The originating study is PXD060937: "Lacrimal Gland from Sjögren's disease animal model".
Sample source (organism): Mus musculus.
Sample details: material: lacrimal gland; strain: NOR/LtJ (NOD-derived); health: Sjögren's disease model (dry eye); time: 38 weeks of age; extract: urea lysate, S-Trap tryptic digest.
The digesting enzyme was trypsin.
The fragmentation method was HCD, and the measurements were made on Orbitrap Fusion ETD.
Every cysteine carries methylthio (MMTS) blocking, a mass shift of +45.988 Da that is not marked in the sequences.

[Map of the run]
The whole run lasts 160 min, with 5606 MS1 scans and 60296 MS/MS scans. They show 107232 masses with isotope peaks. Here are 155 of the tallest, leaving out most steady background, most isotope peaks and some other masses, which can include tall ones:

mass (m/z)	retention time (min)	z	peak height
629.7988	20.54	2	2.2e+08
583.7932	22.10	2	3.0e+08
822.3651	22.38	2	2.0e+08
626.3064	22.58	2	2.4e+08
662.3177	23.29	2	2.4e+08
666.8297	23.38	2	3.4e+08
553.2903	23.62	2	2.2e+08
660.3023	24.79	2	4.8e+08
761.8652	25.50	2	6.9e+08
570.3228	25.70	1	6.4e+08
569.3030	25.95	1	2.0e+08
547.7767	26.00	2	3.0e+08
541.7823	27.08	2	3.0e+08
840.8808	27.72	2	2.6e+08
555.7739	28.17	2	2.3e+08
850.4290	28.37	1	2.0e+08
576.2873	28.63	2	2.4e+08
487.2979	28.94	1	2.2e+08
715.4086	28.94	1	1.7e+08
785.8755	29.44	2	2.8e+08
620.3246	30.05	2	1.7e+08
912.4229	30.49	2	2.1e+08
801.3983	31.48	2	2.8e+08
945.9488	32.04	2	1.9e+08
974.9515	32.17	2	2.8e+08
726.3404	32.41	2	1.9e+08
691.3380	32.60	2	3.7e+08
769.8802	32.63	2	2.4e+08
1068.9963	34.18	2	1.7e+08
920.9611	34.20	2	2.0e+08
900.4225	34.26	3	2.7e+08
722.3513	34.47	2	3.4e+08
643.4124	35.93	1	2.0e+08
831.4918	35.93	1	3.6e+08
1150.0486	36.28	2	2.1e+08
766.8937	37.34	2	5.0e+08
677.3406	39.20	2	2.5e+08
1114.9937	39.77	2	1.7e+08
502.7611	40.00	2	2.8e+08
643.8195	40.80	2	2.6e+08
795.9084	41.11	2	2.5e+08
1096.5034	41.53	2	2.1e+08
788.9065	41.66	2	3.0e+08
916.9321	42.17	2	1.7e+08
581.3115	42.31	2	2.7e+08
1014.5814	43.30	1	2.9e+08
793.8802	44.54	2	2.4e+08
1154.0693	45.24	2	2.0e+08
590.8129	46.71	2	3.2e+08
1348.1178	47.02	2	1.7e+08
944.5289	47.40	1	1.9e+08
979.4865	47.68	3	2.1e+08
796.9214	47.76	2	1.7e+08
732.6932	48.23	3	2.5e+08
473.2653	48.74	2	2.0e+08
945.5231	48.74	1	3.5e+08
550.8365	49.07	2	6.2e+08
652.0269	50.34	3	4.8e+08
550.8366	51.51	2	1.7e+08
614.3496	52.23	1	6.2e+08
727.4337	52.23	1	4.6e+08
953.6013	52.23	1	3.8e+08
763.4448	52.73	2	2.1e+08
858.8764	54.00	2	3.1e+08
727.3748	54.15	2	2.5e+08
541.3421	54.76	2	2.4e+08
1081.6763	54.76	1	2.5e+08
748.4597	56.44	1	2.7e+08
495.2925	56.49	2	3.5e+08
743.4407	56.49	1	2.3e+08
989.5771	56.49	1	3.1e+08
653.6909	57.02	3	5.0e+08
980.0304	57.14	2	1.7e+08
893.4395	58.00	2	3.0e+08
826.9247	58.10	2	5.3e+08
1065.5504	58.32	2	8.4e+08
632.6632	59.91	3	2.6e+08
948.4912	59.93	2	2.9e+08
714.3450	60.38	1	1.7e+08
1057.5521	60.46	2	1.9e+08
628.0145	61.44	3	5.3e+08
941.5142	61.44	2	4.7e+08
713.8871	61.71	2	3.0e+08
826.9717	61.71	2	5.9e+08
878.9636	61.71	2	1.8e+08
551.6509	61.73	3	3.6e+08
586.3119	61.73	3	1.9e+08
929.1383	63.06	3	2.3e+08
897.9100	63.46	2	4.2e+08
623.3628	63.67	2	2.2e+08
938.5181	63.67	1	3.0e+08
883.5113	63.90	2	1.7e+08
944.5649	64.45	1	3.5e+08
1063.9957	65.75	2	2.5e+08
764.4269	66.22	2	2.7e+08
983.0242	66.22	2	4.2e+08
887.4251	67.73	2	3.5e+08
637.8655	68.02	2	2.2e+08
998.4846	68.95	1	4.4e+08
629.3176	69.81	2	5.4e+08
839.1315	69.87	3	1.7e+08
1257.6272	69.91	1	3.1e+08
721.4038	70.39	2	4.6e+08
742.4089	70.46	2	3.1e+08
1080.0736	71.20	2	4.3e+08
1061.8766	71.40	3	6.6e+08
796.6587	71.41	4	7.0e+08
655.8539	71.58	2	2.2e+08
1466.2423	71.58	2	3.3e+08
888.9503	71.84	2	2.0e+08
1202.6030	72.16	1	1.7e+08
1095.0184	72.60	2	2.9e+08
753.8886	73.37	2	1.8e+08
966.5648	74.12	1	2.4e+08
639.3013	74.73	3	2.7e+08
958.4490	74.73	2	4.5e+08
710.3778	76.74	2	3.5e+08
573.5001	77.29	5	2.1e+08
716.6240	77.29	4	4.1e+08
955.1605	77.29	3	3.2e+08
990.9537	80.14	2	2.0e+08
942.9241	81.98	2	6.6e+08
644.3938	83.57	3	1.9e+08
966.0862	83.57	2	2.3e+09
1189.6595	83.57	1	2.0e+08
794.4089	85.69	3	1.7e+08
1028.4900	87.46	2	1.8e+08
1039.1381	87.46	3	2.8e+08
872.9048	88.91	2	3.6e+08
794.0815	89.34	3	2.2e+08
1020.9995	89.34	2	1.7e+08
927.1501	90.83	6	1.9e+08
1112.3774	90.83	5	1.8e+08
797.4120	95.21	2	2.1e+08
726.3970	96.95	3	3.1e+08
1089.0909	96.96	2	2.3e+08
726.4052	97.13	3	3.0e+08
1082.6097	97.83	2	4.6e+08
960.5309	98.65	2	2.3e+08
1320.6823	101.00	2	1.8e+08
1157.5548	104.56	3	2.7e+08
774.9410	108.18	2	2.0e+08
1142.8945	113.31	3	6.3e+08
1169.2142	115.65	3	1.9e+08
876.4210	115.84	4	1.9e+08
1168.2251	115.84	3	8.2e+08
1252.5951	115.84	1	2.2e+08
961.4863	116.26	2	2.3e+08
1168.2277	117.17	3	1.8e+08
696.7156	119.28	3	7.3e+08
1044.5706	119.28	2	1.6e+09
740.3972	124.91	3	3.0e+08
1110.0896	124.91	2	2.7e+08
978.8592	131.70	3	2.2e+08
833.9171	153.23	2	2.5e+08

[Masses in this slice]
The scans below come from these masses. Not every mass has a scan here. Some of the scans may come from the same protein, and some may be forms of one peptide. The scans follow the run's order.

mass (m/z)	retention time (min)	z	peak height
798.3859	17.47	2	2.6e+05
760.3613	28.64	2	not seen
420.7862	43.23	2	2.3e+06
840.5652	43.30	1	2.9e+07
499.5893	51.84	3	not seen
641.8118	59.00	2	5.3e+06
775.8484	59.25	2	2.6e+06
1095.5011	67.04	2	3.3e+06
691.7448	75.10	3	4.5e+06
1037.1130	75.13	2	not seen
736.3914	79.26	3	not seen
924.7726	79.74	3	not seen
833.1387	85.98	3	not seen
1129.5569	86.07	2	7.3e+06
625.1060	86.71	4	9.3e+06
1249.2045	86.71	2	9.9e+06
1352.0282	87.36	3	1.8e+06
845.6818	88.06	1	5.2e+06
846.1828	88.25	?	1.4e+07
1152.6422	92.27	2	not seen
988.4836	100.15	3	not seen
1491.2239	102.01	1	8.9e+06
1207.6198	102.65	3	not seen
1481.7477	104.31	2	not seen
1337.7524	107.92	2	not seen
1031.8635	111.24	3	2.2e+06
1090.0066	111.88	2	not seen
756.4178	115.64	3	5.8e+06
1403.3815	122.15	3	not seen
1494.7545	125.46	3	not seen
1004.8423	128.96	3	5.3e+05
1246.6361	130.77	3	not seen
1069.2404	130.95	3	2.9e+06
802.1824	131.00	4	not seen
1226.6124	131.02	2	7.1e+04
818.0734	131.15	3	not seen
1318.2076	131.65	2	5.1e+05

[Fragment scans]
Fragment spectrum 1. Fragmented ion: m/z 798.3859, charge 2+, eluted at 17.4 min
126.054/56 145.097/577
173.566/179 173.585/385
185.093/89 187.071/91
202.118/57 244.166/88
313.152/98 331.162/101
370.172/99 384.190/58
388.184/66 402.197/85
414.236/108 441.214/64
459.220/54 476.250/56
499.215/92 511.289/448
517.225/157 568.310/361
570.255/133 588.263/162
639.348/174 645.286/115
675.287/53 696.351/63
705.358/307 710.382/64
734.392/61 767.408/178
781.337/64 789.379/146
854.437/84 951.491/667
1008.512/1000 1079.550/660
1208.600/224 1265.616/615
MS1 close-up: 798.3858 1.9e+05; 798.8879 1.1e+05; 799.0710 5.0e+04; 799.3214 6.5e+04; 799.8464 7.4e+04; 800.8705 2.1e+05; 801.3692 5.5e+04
Best candidate: unassigned

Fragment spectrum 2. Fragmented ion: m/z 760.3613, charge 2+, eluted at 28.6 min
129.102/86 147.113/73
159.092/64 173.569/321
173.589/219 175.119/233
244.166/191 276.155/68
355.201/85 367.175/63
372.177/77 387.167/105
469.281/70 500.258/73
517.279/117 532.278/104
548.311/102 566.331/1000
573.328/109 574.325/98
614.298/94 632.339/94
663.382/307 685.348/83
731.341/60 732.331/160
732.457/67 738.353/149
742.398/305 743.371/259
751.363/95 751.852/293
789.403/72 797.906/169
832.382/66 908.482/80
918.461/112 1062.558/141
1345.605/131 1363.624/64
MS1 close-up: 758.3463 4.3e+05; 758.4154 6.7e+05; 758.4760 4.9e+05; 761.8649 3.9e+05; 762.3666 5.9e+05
Best candidate: REGTGTETPMIGDR
ID confidence: 90%
Labelled peaks: 175.119 (y1), 731.341 (b7), 751.363 (prec-H2O^2+), 751.852 (prec-NH3^2+), 789.403 (y7), 832.382 (b8), 1345.605 (b13), 1363.624 (y13)

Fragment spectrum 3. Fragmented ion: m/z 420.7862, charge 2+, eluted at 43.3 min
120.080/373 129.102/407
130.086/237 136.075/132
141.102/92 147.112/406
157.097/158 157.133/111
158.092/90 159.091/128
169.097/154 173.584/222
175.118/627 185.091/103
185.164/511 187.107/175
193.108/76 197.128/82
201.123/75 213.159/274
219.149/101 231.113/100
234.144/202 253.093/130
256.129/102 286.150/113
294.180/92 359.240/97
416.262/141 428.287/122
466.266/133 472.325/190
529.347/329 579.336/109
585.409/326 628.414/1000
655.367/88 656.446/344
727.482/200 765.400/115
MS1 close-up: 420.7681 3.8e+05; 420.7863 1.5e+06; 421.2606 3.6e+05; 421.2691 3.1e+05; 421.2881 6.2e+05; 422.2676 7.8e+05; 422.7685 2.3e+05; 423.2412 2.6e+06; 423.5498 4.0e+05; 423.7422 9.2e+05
Best candidate: IVVLLQR
ID confidence: 90%
Labelled peaks: 158.092 (y1-NH3), 175.118 (y1), 185.164 (a2), 213.159 (b2), 286.150 (y2-NH3), 416.262 (y3), 529.347 (y4), 628.414 (y5), 727.482 (y6)

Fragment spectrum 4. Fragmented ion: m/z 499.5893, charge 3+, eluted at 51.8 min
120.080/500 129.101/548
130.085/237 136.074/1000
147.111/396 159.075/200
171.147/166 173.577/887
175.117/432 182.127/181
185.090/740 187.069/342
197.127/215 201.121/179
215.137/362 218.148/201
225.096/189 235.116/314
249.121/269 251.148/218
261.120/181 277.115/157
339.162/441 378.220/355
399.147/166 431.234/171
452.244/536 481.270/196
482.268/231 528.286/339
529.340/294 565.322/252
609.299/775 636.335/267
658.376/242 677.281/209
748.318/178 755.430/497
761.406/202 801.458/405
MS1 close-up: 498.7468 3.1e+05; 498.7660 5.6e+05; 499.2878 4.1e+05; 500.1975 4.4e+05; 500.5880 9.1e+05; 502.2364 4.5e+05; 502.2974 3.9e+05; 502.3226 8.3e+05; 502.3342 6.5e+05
Best candidate: LASHLNLAMCHLK
ID confidence: 90%
Labelled peaks: 129.101 (y1-H2O), 130.085 (y1-NH3), 147.111 (y1), 636.335 (b6), 677.281 (y5), 748.318 (y6)

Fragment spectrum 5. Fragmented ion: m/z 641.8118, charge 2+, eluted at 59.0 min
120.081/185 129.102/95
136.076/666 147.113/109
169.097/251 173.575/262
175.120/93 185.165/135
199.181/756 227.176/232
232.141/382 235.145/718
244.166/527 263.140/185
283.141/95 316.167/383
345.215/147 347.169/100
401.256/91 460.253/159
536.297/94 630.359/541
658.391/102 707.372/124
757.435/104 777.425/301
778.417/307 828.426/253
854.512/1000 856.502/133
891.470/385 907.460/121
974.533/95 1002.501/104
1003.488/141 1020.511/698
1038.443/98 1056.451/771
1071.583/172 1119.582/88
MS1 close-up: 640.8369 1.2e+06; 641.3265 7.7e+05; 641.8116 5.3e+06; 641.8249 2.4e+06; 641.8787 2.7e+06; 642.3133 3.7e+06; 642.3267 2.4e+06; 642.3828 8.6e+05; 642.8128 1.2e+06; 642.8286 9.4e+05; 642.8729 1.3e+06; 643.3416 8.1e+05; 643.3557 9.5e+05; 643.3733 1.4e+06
Best candidate: LICEATNFTPK
ID confidence: 99%
Labelled peaks: 120.081 (imm. F), 129.102 (y1-H2O), 147.113 (y1), 199.181 (a2), 227.176 (b2), 244.166 (y2), 345.215 (y3), 707.372 (y6), 778.417 (y7), 907.460 (y8), 1038.443 (y9-H2O), 1056.451 (y9)

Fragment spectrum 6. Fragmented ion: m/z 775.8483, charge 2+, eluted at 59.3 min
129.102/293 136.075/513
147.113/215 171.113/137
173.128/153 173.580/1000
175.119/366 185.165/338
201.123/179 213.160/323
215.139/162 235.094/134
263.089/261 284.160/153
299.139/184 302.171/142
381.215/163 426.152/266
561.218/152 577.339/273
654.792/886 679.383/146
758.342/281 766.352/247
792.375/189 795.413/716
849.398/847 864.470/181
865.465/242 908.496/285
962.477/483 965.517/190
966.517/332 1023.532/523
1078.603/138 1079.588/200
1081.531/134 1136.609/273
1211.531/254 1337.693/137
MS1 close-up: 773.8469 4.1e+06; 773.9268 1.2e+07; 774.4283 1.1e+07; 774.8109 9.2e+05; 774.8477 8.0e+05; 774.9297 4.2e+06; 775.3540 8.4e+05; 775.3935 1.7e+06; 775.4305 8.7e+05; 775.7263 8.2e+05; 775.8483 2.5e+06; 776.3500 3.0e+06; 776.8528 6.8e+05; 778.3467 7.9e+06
Best candidate: LCYYIGATDDAATK
ID confidence: 90%
Labelled peaks: 129.102 (y1-H2O), 136.075 (imm. Y), 147.113 (y1), 235.094 (a2), 263.089 (b2), 302.171 (y3-NH3), 426.152 (b3), 792.375 (y8), 849.398 (y9), 962.477 (y10)

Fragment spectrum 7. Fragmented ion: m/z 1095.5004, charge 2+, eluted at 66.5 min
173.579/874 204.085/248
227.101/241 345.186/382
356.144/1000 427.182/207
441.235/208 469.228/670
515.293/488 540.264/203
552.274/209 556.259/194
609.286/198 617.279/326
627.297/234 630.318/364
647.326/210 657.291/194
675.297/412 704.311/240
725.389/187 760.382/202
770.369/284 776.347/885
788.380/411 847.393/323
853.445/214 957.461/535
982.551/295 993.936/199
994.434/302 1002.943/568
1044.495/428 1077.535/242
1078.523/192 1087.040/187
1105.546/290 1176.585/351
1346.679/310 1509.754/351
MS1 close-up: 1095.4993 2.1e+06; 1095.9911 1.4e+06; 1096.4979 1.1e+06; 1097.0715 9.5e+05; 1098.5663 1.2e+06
Best candidate: LLASPDASTLEN(+0.98)SWSPDEEK
ID confidence: 40%
Next best: PEEEEEQQEPLM(+15.99)EMRLR via the M+1 peak, probability 5%
Labelled peaks for the leading candidate: 617.279 (y5), 704.311 (y6)

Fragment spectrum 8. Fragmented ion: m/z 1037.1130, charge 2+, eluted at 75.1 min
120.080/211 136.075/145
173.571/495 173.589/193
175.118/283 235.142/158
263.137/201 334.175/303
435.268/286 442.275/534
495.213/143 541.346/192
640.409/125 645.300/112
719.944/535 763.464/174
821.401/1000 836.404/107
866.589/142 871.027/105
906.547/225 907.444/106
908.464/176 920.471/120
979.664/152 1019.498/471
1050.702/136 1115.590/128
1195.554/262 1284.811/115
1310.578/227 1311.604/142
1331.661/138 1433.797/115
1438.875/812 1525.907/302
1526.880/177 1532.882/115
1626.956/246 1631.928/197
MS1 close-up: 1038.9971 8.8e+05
Best candidate: YVALTSPGPHALLLVVPLGR
ID confidence: 99%
Labelled peaks: 136.075 (imm. Y), 175.118 (y1), 235.142 (a2), 263.137 (b2), 334.175 (b3), 435.268 (int. HALL), 442.275 (y4), 541.346 (y5), 640.409 (y6), 719.944 (y14^2+), 763.464 (y15^2+), 866.589 (y8), 979.664 (y9), 1050.702 (y10), 1284.811 (y12), 1433.797 (b14), 1438.875 (y14), 1525.907 (y15), 1532.882 (b15), 1626.956 (y16), 1631.928 (b16)

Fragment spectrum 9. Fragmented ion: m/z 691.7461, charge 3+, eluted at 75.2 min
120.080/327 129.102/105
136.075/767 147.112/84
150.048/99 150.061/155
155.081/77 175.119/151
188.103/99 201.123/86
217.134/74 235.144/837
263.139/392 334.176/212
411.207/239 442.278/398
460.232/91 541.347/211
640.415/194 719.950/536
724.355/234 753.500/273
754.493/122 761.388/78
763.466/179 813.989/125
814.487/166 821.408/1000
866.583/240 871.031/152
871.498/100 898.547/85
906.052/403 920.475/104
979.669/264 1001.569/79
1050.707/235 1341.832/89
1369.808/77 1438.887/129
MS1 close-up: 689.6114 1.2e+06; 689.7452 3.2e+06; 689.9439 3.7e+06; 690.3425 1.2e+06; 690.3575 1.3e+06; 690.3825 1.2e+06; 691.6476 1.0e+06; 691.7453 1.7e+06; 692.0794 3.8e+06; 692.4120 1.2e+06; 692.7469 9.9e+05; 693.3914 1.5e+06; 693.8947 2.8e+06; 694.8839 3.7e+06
Same neutral mass as scan 8, at another charge and at about the same time. The peaks in common include scan 8's y5, y6, y8, y9, y10, y14, y14^2+ and y15^2+.
Best candidate: YVALTSPGPHALLLVVPLGR
ID confidence: 99%
Labelled peaks: 136.075 (imm. Y), 155.081 (int. PG), 175.119 (y1), 235.144 (a2), 263.139 (b2), 334.176 (b3), 442.278 (y4), 460.232 (int. PGPHA), 541.347 (y5), 640.415 (y6), 719.950 (y14^2+), 753.500 (y7), 763.466 (y15^2+), 813.989 (y16^2+), 814.487 (y16^2+ 13C), 866.583 (y8), 906.052 (y18^2+), 979.669 (y9), 1050.707 (y10), 1341.832 (y13), 1438.887 (y14)

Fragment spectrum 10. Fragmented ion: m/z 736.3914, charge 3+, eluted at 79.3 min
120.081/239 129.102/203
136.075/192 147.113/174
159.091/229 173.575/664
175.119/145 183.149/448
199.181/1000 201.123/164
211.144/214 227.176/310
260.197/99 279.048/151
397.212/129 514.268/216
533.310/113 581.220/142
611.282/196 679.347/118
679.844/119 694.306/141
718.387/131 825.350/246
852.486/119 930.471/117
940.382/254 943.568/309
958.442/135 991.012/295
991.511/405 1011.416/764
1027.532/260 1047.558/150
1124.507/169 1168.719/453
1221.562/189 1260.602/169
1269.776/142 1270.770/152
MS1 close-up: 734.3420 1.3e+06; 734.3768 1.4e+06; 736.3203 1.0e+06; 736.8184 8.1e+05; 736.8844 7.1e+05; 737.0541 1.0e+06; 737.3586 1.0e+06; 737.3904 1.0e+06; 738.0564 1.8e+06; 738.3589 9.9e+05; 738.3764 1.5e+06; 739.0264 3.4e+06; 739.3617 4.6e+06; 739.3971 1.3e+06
Against scan 5, this peptide measures about 924.54 Da heavier. Shared peaks include that scan's b2 and y1. Moved by the same mass: that scan's y2 to 1168.719 (y10 here), y3 to 1269.776 (y11 here).
Best candidate: LICEATNFTPKPITVSWLK
ID confidence: 90%
Labelled peaks: 120.081 (imm. F), 129.102 (y1-H2O), 147.113 (y1), 159.091 (imm. W), 199.181 (a2), 227.176 (b2), 260.197 (y2), 533.310 (y4), 943.568 (y8), 991.012 (y17^2+), 991.511 (y17^2+ 13C), 1047.558 (y18^2+), 1168.719 (y10), 1269.776 (y11), 1270.770 (y11 13C)

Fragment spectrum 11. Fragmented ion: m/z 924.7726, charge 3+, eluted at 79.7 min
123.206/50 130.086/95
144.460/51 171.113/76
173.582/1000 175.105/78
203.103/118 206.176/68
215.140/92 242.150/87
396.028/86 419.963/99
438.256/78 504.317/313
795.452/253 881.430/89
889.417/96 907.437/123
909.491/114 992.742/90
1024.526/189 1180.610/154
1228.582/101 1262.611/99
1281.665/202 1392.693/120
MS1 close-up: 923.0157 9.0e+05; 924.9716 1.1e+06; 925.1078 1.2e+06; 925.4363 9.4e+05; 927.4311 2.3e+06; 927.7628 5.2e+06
Best candidate: TTPTGWTLDQCIQTGVDNPGHPFIK
ID confidence: 90%
Labelled peaks: 130.086 (y1-NH3), 175.105 (a2), 203.103 (b2), 215.140 (int. TL), 242.150 (int. IQ), 504.317 (y4), 795.452 (y7), 909.491 (y8), 1024.526 (y9), 1180.610 (y11), 1228.582 (y22-NH3^2+), 1281.665 (y12), 1392.693 (y13-NH3)

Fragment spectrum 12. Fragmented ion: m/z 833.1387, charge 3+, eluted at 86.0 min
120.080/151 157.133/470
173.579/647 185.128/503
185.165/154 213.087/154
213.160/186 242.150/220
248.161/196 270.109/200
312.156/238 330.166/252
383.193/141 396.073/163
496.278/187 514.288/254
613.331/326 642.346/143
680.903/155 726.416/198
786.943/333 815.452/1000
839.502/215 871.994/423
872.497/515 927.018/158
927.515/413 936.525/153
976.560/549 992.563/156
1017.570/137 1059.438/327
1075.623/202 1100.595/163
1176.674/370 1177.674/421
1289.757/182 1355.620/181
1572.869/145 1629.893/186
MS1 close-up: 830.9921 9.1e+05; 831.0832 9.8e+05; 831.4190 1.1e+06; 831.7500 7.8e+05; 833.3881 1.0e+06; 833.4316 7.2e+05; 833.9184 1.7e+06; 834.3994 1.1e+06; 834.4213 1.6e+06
Best candidate: ALLDTLQLGPDALTVHLIHEVTK
ID confidence: 99%
Labelled peaks: 157.133 (a2), 185.128 (b2), 213.087 (int. PD), 242.150 (int. LQ), 248.161 (y2), 270.109 (int. GPD), 312.156 (int. LDT-H2O), 330.166 (int. LDT), 383.193 (int. LGPD), 496.278 (b5-H2O), 514.288 (b5), 613.331 (y5), 680.903 (y12^2+), 726.416 (y6), 786.943 (y14^2+), 815.452 (y15^2+), 839.502 (y7), 871.994 (y16^2+), 872.497 (y16^2+ 13C), 927.018 (y17-H2O^2+), 927.515 (y17-NH3^2+), 976.560 (y8), 992.563 (y18^2+), 1075.623 (y9), 1100.595 (y20^2+), 1176.674 (y10), 1177.674 (y10 13C), 1289.757 (y11), 1572.869 (y14), 1629.893 (y15)

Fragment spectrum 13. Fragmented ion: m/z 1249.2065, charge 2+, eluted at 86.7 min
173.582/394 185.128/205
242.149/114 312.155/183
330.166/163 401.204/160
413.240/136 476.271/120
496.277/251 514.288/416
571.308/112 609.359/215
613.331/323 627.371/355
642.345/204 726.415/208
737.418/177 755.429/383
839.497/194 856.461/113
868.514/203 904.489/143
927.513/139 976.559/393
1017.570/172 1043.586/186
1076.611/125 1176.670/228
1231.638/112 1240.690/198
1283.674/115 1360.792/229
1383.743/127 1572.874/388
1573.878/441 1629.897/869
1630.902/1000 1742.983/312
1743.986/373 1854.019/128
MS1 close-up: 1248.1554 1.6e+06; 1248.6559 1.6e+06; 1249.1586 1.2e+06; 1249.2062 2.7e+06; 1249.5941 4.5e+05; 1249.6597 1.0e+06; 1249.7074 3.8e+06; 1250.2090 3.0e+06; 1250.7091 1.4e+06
The same neutral mass as scan 12, in a different charge state. The peaks in common include scan 12's b5, y5, y6, y7, y8, y10, y14 and y15.
Best candidate: ALLDTLQLGPDALTVHLIHEVTK
ID confidence: 99%
Labelled peaks: 185.128 (b2), 242.149 (int. LQ), 312.155 (int. LDT-H2O), 330.166 (int. LDT), 401.204 (int. DALT), 413.240 (b4), 476.271 (y4), 496.277 (b5-H2O), 514.288 (b5), 609.359 (b6-H2O), 613.331 (y5), 627.371 (b6), 726.415 (y6), 737.418 (b7-H2O), 755.429 (b7), 839.497 (y7), 868.514 (b8), 927.513 (y17-NH3^2+), 976.559 (y8), 1176.670 (y10), 1240.690 (prec-NH3^2+), 1360.792 (y12), 1572.874 (y14), 1573.878 (y14 13C), 1629.897 (y15), 1630.902 (y15 13C), 1742.983 (y16), 1743.986 (y16 13C), 1854.019 (y17-NH3)

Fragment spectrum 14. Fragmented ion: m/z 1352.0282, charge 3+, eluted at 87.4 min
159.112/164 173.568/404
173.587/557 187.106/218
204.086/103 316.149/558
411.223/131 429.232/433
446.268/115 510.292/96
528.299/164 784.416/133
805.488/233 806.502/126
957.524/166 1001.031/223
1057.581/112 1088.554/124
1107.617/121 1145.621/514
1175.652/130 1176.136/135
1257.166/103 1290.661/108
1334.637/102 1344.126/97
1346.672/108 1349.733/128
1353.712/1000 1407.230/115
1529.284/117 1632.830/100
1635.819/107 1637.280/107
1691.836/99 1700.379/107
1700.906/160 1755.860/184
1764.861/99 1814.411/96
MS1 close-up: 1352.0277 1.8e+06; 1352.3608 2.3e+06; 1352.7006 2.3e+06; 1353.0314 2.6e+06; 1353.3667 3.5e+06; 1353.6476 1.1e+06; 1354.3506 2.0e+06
Best candidate: SVELVQQVDEDDAIYHVISPALSGNTKPQDFVILASR
ID confidence: 90%
Labelled peaks: 159.112 (a2), 187.106 (b2), 316.149 (b3), 411.223 (b4-H2O), 429.232 (b4), 446.268 (y4), 510.292 (b5-H2O), 528.299 (b5), 784.416 (b7), 805.488 (y7), 957.524 (y18^2+), 1001.031 (y19^2+), 1057.581 (y20^2+), 1145.621 (y10), 1175.652 (y22^2+), 1257.166 (y23^2+), 1635.819 (y30^2+)

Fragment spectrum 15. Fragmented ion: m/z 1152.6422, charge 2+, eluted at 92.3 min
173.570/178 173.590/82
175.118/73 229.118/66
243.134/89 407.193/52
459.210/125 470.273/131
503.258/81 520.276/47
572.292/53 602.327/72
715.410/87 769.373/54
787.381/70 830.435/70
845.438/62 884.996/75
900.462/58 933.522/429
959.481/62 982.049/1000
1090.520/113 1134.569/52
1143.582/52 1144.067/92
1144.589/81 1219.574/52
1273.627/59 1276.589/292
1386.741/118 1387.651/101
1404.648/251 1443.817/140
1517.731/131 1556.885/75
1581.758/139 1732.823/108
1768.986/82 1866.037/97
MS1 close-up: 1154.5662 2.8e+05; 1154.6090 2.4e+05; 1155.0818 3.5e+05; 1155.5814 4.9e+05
Best candidate: VELPPPDLGPSSALSQTLTLLR
ID confidence: 90%
Labelled peaks: 175.118 (y1), 229.118 (b2), 243.134 (int. EL), 407.193 (int. PPPD), 520.276 (int. PPPDL), 884.996 (y17^2+), 933.522 (y18^2+), 982.049 (y19^2+), 1443.817 (y14), 1768.986 (y17), 1866.037 (y18)

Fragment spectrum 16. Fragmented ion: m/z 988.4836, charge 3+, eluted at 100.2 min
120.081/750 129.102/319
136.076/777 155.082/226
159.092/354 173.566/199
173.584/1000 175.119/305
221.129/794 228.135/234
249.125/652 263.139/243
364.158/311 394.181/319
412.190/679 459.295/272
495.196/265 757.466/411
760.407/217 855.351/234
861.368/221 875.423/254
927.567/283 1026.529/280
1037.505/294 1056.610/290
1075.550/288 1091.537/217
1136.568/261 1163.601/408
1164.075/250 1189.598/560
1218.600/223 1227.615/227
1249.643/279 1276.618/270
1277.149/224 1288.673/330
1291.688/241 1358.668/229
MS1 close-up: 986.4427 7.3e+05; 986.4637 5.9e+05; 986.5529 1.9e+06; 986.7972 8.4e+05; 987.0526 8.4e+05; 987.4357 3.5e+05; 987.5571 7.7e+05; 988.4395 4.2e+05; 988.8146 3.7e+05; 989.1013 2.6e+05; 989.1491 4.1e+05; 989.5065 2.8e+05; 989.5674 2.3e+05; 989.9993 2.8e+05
Best candidate: TFYVQADSPEDMHSWIEGIGAAVQALK
ID confidence: 90%
Labelled peaks: 120.081 (imm. F), 129.102 (y1-H2O), 136.076 (imm. Y), 159.092 (imm. W), 221.129 (a2), 228.135 (int. VQ), 249.125 (b2), 263.139 (int. YV), 394.181 (b3-H2O), 412.190 (b3), 459.295 (y4), 757.466 (y8), 927.567 (y10), 1026.529 (y19^2+), 1056.610 (y11), 1218.600 (y23-NH3^2+)

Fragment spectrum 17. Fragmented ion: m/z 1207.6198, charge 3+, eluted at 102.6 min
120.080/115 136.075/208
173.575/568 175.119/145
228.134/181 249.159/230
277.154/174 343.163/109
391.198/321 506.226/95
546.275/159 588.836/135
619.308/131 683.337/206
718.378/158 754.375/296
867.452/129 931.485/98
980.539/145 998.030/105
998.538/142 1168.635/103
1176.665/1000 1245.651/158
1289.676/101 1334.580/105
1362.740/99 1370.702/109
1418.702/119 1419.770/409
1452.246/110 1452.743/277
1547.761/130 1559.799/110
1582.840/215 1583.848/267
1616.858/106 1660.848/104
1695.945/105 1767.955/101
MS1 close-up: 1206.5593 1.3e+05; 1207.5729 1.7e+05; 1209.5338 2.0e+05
Best candidate: LYNLDVFQYELNNPMALYGSVPVLLAHSFHR
ID confidence: 99%
Labelled peaks: 120.080 (imm. F), 136.075 (imm. Y), 175.119 (y1), 228.134 (int. NL), 249.159 (a2), 277.154 (b2), 343.163 (int. NLD), 391.198 (b3), 506.226 (int. YNLD), 546.275 (y4), 588.836 (y10^2+), 619.308 (b5), 683.337 (y5), 718.378 (b6), 754.375 (y6), 867.452 (y7), 980.539 (y8), 998.030 (y18^2+), 998.538 (y18^2+ 13C), 1168.635 (y21^2+), 1176.665 (y10), 1362.740 (y12), 1419.770 (y13), 1452.246 (y25^2+), 1452.743 (y25^2+ 13C), 1582.840 (y14), 1583.848 (y14 13C), 1695.945 (y15)

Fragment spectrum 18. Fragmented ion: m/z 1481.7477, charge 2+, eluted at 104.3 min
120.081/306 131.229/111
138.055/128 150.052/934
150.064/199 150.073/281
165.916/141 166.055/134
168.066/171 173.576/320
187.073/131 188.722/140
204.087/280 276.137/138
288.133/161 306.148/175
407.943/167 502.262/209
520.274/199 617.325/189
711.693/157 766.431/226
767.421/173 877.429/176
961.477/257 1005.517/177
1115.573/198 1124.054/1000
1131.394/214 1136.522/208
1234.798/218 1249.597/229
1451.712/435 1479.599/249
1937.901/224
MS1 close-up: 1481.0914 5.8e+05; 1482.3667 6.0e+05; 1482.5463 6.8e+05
Best candidate: ASFITPVPGGVGPMTVAMLMQSTVESAQR
ID confidence: 90%
Labelled peaks: 120.081 (imm. F), 288.133 (b3-H2O), 306.148 (b3), 502.262 (b5-H2O), 520.274 (b5), 617.325 (b6), 877.429 (y8), 1124.054 (y22^2+), 1136.522 (y10), 1249.597 (y11), 1451.712 (y13)

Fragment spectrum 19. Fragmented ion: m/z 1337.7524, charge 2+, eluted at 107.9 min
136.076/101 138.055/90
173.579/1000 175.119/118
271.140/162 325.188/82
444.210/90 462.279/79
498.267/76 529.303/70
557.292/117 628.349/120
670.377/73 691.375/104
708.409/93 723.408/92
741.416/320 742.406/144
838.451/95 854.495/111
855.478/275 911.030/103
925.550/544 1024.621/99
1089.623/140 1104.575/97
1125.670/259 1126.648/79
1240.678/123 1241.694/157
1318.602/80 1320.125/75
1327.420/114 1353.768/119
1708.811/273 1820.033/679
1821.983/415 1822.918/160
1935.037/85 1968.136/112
Best candidate: AAQINPLFPGQALLDTVPEIQALVR
ID confidence: 90%
Labelled peaks: 175.119 (y1), 271.140 (b3), 325.188 (int. INP), 498.267 (b5), 691.375 (b7-NH3), 708.409 (b7), 838.451 (b8-NH3), 855.478 (b8), 925.550 (y8), 1024.621 (y9), 1125.670 (y10), 1240.678 (y11), 1353.768 (y12), 1820.033 (y17)
Probably mixed in: SLQDIIAILGMDELSEEDKLTVSR (2+), giving 444.210 (b4), 557.292 (b5), 670.377 (b6), 741.416 (b7), 854.495 (b8), 1708.811 (y15)

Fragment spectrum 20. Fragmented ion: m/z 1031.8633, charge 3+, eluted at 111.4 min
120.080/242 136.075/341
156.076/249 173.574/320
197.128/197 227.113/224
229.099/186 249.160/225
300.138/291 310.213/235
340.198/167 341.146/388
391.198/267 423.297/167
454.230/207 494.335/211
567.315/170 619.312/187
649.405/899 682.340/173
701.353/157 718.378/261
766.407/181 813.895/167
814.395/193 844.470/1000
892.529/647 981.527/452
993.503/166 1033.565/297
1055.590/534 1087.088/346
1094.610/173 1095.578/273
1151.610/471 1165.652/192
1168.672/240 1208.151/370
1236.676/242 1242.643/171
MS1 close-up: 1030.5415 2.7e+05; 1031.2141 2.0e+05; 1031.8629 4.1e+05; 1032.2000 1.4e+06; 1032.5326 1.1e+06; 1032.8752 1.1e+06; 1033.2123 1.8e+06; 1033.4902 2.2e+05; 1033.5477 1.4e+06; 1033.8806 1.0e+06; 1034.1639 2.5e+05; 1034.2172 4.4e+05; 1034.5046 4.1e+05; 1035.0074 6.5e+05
Compared with scan 17, the neutral mass is about 527.27 Da lighter. The peaks in common include that scan's b3, b5 and b6. Shifted by that mass: that scan's y10 to 649.405 (y6 here), y14 to 1055.590 (y10 here), y15 to 1168.672 (y11 here).
Best candidate: LYNLDVFQYELNNPMALYGSVPVLLAH
ID confidence: 90%
Labelled peaks: 120.080 (imm. F), 136.075 (imm. Y), 156.076 (y1), 197.128 (int. VP), 227.113 (y2), 229.099 (int. PM), 249.160 (a2), 300.138 (int. PMA), 310.213 (int. PVL), 340.198 (y3), 391.198 (b3), 423.297 (int. PVLL), 494.335 (int. PVLLA), 619.312 (b5), 649.405 (y6), 701.353 (b6-NH3), 718.378 (b6), 892.529 (y9), 993.503 (b8), 1055.590 (y10), 1168.672 (y11)

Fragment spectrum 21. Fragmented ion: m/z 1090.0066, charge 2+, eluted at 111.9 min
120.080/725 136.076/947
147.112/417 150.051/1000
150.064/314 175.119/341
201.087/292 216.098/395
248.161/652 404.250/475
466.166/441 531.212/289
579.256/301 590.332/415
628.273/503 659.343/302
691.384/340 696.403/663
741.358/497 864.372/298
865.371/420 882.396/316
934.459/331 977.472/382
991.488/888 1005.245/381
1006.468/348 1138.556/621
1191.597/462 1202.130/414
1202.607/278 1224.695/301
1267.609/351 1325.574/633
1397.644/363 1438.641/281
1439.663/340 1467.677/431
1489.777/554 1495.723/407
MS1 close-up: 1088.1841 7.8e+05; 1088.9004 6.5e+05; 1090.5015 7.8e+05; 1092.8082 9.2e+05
Best candidate: DIFHDLIACVTMDNLQER
ID confidence: 90%
Labelled peaks: 120.080 (imm. F), 175.119 (y1), 628.273 (b5), 659.343 (y5), 741.358 (b6), 1006.468 (y8), 1325.574 (y11), 1438.641 (y12)
Probably mixed in: SGTIFDNFLITNDEAYAEEFGNETWGVTK (3+), giving 147.112 (y1), 248.161 (y2), 404.250 (y4), 590.332 (y5), 882.396 (b8), 934.459 (y8), 991.488 (y9), 1138.556 (y10), 1467.677 (y13)

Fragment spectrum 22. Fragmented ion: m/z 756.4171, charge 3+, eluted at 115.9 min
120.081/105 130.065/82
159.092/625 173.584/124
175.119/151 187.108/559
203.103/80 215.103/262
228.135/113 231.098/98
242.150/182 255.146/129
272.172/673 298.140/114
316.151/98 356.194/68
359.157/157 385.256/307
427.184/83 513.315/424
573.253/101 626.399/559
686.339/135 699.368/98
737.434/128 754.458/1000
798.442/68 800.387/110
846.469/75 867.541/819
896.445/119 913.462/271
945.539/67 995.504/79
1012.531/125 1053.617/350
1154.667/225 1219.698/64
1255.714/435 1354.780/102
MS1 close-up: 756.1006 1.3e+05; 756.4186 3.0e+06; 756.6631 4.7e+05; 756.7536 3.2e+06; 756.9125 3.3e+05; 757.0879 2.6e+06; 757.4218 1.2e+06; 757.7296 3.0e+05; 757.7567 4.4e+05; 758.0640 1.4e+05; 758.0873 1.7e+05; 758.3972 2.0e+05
Best candidate: DVTEQLNLVTTWLQLQIPR
ID confidence: 99%
Labelled peaks: 159.092 (imm. W), 175.119 (y1), 187.108 (a2), 203.103 (int. TT), 215.103 (b2), 228.135 (int. LN), 231.098 (int. TE), 242.150 (int. QL), 255.146 (y2-NH3), 272.172 (y2), 298.140 (b3-H2O), 316.151 (b3), 356.194 (int. QLN), 359.157 (int. TEQ), 385.256 (y3), 427.184 (b4-H2O), 513.315 (y4), 573.253 (b5), 626.399 (y5), 686.339 (b6), 737.434 (y6-NH3), 754.458 (y6), 800.387 (b7), 867.541 (y7), 913.462 (b8), 995.504 (b9-NH3), 1012.531 (b9), 1053.617 (y8), 1154.667 (y9), 1255.714 (y10), 1354.780 (y11)

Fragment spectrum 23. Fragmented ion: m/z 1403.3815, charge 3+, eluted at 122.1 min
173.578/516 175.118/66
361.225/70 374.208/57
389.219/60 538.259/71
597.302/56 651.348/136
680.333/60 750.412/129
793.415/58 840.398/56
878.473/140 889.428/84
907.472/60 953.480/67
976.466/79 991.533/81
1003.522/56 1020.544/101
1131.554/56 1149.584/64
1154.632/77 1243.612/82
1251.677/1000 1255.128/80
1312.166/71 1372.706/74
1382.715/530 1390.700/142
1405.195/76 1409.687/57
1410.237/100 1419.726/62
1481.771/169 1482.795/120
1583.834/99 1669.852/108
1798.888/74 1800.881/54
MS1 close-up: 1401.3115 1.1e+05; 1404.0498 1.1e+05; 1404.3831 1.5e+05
Best candidate: IFGAIEEESPLGFPVGGPGTNLNLESTVMPYLQVLSEFR
ID confidence: 90%
Labelled peaks: 175.118 (y1), 361.225 (a4), 374.208 (int. PYL), 389.219 (b4), 538.259 (y4), 597.302 (int. PGTNLN), 651.348 (y5), 750.412 (y6), 878.473 (y7), 889.428 (b8), 976.466 (b9), 1154.632 (y9), 1243.612 (b12), 1251.677 (y10), 1372.706 (b13-H2O), 1382.715 (y11), 1390.700 (b13), 1481.771 (y12), 1669.852 (y14), 1798.888 (y15)

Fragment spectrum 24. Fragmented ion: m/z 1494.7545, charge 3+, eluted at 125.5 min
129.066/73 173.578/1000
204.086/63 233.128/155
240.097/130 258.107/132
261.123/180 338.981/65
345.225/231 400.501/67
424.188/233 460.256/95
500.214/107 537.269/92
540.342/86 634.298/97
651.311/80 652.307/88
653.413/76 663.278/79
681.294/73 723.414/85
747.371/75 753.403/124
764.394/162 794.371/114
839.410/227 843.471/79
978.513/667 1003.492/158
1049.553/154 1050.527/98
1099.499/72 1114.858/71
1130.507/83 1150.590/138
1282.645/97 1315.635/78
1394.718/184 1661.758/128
Best candidate: EQPYYLNLLELFLQSSYQTEIGQTLDLMTAPQGHVDLGR via the M+1 peak
ID confidence: 85%
Labelled peaks: 233.128 (int. PY-CO), 240.097 (b2-H2O), 258.107 (b2), 261.123 (int. PY), 345.225 (y3), 424.188 (int. PYY), 460.256 (y4), 500.214 (b4-H2O), 537.269 (int. PYYL), 634.298 (int. PQGHVD), 651.311 (int. PYYLN), 663.278 (b5-H2O), 681.294 (b5), 753.403 (y7), 764.394 (int. PYYLNL), 794.371 (b6), 978.513 (y9), 1003.492 (b8-H2O), 1049.553 (y10), 1150.590 (y11), 1315.635 (y24^2+), 1394.718 (y13)

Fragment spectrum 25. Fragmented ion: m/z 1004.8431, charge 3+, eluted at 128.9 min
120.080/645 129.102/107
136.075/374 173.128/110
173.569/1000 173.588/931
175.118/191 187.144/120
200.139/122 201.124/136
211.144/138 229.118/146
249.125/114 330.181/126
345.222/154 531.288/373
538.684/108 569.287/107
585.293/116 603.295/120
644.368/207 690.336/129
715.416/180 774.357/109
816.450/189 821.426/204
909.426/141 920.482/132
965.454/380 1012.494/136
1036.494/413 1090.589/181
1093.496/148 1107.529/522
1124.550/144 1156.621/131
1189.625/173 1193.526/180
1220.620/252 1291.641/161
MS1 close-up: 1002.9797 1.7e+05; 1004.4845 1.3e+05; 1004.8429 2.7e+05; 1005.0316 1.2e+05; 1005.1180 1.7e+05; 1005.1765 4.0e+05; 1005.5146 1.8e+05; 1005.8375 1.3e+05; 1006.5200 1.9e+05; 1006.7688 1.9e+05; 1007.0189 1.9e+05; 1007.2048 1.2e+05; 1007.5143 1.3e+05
Best candidate: SATETIGSFLDSTSPLLAIAACTALGEIGR via the M+1 peak
ID confidence: 90%
Labelled peaks: 120.080 (imm. F), 175.118 (y1), 201.124 (int. LD-CO), 211.144 (int. PL), 229.118 (int. LD), 345.222 (y3), 531.288 (y5), 585.293 (b6-H2O), 603.295 (b6), 644.368 (y6), 715.416 (y7), 816.450 (y8), 965.454 (y9), 1036.494 (y10), 1107.529 (y11), 1124.550 (y22-NH3^2+), 1220.620 (y12), 1291.641 (y13)

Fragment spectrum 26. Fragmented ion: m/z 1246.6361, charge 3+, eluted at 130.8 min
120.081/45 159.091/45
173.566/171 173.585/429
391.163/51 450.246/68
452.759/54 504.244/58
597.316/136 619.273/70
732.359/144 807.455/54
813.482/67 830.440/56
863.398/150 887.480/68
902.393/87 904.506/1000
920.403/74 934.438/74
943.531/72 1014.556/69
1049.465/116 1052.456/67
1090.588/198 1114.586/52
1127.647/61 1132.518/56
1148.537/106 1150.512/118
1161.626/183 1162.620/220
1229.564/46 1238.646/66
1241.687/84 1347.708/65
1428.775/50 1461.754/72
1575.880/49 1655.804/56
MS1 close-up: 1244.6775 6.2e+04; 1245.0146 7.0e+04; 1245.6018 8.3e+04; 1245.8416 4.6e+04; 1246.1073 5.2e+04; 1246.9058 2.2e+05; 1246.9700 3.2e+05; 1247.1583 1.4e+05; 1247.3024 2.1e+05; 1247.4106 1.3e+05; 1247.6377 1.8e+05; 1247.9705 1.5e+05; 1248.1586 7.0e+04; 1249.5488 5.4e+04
Best candidate: ELGGFTEDAMVPLGLYTGQLALNWAWPPIFFGAR
ID confidence: 90%
Labelled peaks: 120.081 (imm. F), 159.091 (imm. W), 450.246 (y4), 452.759 (y8^2+), 504.244 (b5), 597.316 (y5), 807.455 (y7), 887.480 (y8-NH3), 902.393 (b9-H2O), 904.506 (y8), 920.403 (b9), 1090.588 (y9), 1150.512 (b11), 1161.626 (y10), 1162.620 (y10 13C), 1229.564 (b12-H2O), 1347.708 (y11), 1461.754 (y12)

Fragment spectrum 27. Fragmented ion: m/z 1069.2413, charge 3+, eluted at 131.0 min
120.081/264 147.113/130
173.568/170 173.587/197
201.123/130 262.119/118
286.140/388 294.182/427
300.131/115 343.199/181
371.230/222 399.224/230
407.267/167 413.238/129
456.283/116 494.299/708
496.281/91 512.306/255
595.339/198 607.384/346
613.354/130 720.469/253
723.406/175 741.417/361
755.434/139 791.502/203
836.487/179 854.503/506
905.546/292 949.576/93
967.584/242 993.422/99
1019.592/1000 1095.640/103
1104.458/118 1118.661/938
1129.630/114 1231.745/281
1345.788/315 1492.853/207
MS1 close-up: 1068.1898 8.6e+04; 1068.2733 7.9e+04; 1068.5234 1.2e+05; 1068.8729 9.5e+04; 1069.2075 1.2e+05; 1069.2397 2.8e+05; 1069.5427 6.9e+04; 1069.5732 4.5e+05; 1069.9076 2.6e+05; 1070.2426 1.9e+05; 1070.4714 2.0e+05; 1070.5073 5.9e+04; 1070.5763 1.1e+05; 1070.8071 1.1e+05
Best candidate: VADILTQLLQTDDSAEFNLVNNALLSIFK
ID confidence: 99%
Labelled peaks: 120.081 (imm. F), 147.113 (y1), 201.123 (int. LS), 262.119 (int. FN), 286.140 (b3), 294.182 (y2), 300.131 (int. NNA), 343.199 (int. LTQ), 371.230 (a4), 399.224 (b4), 407.267 (y3), 413.238 (int. ADIL), 456.283 (int. ILTQ), 494.299 (y4), 512.306 (b5), 607.384 (y5), 613.354 (b6), 720.469 (y6), 723.406 (b7-H2O), 741.417 (b7), 791.502 (y7), 836.487 (b8-H2O), 854.503 (b8), 905.546 (y8), 949.576 (b9-H2O), 967.584 (b9), 1019.592 (y9), 1095.640 (b10), 1118.661 (y10), 1231.745 (y11), 1345.788 (y12), 1492.853 (y13)

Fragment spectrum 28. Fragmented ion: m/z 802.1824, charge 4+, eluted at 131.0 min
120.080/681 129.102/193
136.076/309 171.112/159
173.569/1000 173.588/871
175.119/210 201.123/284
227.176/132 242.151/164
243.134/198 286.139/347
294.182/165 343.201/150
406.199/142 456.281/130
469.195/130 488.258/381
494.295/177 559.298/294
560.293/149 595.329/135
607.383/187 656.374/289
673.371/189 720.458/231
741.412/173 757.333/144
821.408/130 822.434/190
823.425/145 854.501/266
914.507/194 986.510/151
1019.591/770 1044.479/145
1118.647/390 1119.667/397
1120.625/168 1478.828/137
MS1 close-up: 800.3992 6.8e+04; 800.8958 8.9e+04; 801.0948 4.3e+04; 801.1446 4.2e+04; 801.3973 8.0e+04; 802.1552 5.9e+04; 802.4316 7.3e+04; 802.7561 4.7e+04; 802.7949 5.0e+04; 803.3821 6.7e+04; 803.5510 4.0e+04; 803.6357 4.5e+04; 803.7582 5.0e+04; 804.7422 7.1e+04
The same neutral mass as scan 27, at another charge and at about the same time. Shared peaks include scan 27's b7, b8, y2, y4, y5, y6, y9 and y10.
Best candidate: VADILTQLLQTDDSAEFNLVNNALLSIFK
ID confidence: 90%
Labelled peaks: 120.080 (imm. F), 129.102 (y1-H2O), 171.112 (b2), 286.139 (b3), 294.182 (y2), 456.281 (int. ILTQ), 494.295 (y4), 607.383 (y5), 720.458 (y6), 741.412 (b7), 854.501 (b8), 1019.591 (y9), 1118.647 (y10)

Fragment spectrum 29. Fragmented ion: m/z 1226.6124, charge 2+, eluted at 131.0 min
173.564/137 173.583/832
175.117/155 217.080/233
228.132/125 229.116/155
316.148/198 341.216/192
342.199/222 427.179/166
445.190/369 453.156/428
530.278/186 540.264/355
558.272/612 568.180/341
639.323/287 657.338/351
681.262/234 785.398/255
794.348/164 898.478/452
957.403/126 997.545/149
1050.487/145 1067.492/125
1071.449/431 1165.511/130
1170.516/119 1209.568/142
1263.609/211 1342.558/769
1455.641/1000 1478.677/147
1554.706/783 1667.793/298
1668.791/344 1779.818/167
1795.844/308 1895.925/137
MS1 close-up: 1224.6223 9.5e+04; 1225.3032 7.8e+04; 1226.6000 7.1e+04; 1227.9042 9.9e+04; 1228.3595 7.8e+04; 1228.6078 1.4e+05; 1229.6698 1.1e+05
Best candidate: SEVELVQLVIDGVNYLIDCER
ID confidence: 99%
Labelled peaks: 175.117 (y1), 217.080 (b2), 228.132 (int. VQ), 229.116 (int. EV), 316.148 (b3), 341.216 (int. LVQ), 342.199 (int. VEL), 427.179 (b4-H2O), 445.190 (b4), 453.156 (y3), 530.278 (a5), 540.264 (b5-H2O), 558.272 (b5), 568.180 (y4), 639.323 (b6-H2O), 657.338 (b6), 681.262 (y5), 785.398 (b7), 794.348 (y6), 898.478 (b8), 957.403 (y7), 997.545 (b9), 1071.449 (y8), 1170.516 (y9), 1342.558 (y11), 1455.641 (y12), 1554.706 (y13), 1667.793 (y14), 1668.791 (y14 13C), 1795.844 (y15)
Probably mixed in: M(+15.99)MFPVFLGQPVPPEMLASTLAELDGCLQVLEDK (3+), giving 1050.487 (y9), 1067.492 (b9), 1165.511 (y10), 1263.609 (b11), 1478.677 (y13)

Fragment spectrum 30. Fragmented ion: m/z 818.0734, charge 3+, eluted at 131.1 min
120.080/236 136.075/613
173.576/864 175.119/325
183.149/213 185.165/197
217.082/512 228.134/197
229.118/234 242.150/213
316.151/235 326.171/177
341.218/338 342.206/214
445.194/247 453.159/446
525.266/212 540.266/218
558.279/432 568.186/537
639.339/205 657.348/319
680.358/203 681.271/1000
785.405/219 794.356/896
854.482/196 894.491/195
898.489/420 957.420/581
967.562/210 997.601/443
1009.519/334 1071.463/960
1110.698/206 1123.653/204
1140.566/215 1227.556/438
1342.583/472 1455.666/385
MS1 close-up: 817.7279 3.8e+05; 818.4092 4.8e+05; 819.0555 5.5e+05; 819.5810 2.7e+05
Same neutral mass as scan 29, at another charge and at about the same time. The peaks in common include that scan's y3, y4, y5, y6, y7, y8, y11 and y12.
Best candidate: SEVELVQLVIDGVNYLIDCER
ID confidence: 99%
Labelled peaks: 136.075 (imm. Y), 175.119 (y1), 217.082 (b2), 228.134 (int. VQ), 229.118 (int. EV), 242.150 (int. QL), 316.151 (b3), 341.218 (int. LVQ), 342.206 (int. VEL), 445.194 (b4), 453.159 (y3), 540.266 (b5-H2O), 558.279 (b5), 568.186 (y4), 639.339 (b6-H2O), 657.348 (b6), 681.271 (y5), 785.405 (b7), 794.356 (y6), 898.489 (b8), 957.420 (y7), 1071.463 (y8), 1227.556 (y10), 1342.583 (y11), 1455.666 (y12)

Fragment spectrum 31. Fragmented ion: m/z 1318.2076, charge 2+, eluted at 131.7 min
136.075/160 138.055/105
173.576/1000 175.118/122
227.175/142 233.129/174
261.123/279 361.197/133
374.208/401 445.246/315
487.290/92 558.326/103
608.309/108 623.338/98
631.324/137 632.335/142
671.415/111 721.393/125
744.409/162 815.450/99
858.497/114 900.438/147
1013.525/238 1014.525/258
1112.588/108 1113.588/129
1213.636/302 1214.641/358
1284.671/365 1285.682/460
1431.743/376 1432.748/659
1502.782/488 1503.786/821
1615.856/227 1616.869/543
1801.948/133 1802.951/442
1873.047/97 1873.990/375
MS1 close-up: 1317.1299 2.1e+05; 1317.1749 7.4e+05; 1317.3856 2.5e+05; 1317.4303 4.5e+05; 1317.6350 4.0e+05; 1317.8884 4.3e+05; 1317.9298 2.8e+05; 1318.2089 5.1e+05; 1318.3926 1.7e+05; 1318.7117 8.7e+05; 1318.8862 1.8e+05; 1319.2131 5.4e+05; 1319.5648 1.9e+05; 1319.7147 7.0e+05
Best candidate: LLYPYLAWLAFATVLNYYVWR
ID confidence: 98%
Labelled peaks: 136.075 (imm. Y), 175.118 (y1), 227.175 (b2), 361.197 (y2), 374.208 (int. LYP), 445.246 (int. PYLA), 487.290 (b4), 623.338 (y4), 631.324 (int. PYLAW), 632.335 (b5-H2O), 744.409 (int. PYLAWL), 900.438 (y6), 1013.525 (y7), 1014.525 (y7 13C), 1112.588 (y8), 1113.588 (y8 13C), 1213.636 (y9), 1214.641 (y9 13C), 1284.671 (y10), 1285.682 (y10 13C), 1431.743 (y11), 1502.782 (y12), 1503.786 (y12 13C), 1615.856 (y13), 1801.948 (y14)

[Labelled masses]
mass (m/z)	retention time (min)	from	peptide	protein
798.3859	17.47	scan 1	unknown	-
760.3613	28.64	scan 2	REGTGTETPMIGDR	Fkbp4
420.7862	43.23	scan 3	IVVLLQR	Psme1
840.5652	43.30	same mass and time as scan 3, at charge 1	IVVLLQR	Psme1
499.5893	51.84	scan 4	LASHLNLAMCHLK	Fkbp4
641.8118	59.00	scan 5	LICEATNFTPK	Ighm
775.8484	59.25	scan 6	LCYYIGATDDAATK	Manf
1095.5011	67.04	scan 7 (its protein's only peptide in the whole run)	LLASPDASTLEN(+0.98)SWSPDEEK (only a guess)	Tcirg1, if the peptide is right (rests on one peptide)
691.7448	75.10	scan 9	YVALTSPGPHALLLVVPLGR	Gimap4
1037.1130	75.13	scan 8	YVALTSPGPHALLLVVPLGR	Gimap4
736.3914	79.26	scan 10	LICEATNFTPKPITVSWLK	Ighm
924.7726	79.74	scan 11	TTPTGWTLDQCIQTGVDNPGHPFIK	Ckmt1
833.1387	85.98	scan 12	ALLDTLQLGPDALTVHLIHEVTK	Ganab
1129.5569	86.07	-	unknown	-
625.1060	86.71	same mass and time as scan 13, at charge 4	ALLDTLQLGPDALTVHLIHEVTK	Ganab
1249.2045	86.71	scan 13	ALLDTLQLGPDALTVHLIHEVTK	Ganab
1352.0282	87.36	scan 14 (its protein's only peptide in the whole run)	SVELVQQVDEDDAIYHVISPALSGNTKPQDFVILASR	Acot11 (rests on one peptide)
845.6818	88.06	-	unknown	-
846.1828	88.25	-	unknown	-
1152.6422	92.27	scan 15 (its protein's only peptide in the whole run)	VELPPPDLGPSSALSQTLTLLR	Cog6 (rests on one peptide)
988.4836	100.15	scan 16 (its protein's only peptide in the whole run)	TFYVQADSPEDMHSWIEGIGAAVQALK	Plekha2 (rests on one peptide)
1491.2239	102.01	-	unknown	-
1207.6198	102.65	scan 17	LYNLDVFQYELNNPMALYGSVPVLLAHSFHR	Ganab
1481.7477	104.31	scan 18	ASFITPVPGGVGPMTVAMLMQSTVESAQR	Mthfd1
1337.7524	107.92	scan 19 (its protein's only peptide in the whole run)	AAQINPLFPGQALLDTVPEIQALVR	Dhtkd1 (rests on one peptide)
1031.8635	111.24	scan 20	LYNLDVFQYELNNPMALYGSVPVLLAH	Ganab
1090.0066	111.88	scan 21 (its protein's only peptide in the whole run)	DIFHDLIACVTMDNLQER	Srgap2 (rests on one peptide)
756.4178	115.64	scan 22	DVTEQLNLVTTWLQLQIPR	Psme1
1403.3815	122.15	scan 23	IFGAIEEESPLGFPVGGPGTNLNLESTVMPYLQVLSEFR	Cars1
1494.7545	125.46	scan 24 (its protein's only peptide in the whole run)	EQPYYLNLLELFLQSSYQTEIGQTLDLMTAPQGHVDLGR via the M+1 peak	Fdps (rests on one peptide)
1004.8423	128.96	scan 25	SATETIGSFLDSTSPLLAIAACTALGEIGR via the M+1 peak	Ecpas
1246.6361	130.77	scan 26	ELGGFTEDAMVPLGLYTGQLALNWAWPPIFFGAR	Tspo
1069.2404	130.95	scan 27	VADILTQLLQTDDSAEFNLVNNALLSIFK	Api5
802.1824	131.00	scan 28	VADILTQLLQTDDSAEFNLVNNALLSIFK	Api5
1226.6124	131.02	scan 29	SEVELVQLVIDGVNYLIDCER	Ckmt1
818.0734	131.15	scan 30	SEVELVQLVIDGVNYLIDCER	Ckmt1
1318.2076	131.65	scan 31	LLYPYLAWLAFATVLNYYVWR	Tspo

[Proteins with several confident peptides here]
- Scans 2 and 4: 2 peptides of Peptidyl-prolyl cis-trans isomerase FKBP4 (Fkbp4, P30416). These scans cover residues 39-52 and 319-331 of its 458 residues.
- Scans 3 and 22: 2 peptides of Proteasome activator complex subunit 1 (Psme1, P97371). These scans cover residues 110-116 and 123-141 of its 249 residues.
- Scans 5 and 10: 2 peptides of Immunoglobulin heavy constant mu (Ighm, P01872). These scans cover residues 133-151 of its 454 residues.
- Scans 11, 29 and 30: 2 peptides of Creatine kinase U-type, mitochondrial (Ckmt1, P30275). These scans cover residues 80-104 and 379-399 of its 418 residues.
- Scans 12, 13, 17 and 20: 3 peptides of Neutral alpha-glucosidase AB (Ganab, Q8BHN3). These scans cover residues 62-84 and 279-309 of its 944 residues.
- Scans 26 and 31: 2 peptides of Translocator protein (Tspo, P50637). These scans cover residues 70-103 and 136-156 of its 169 residues.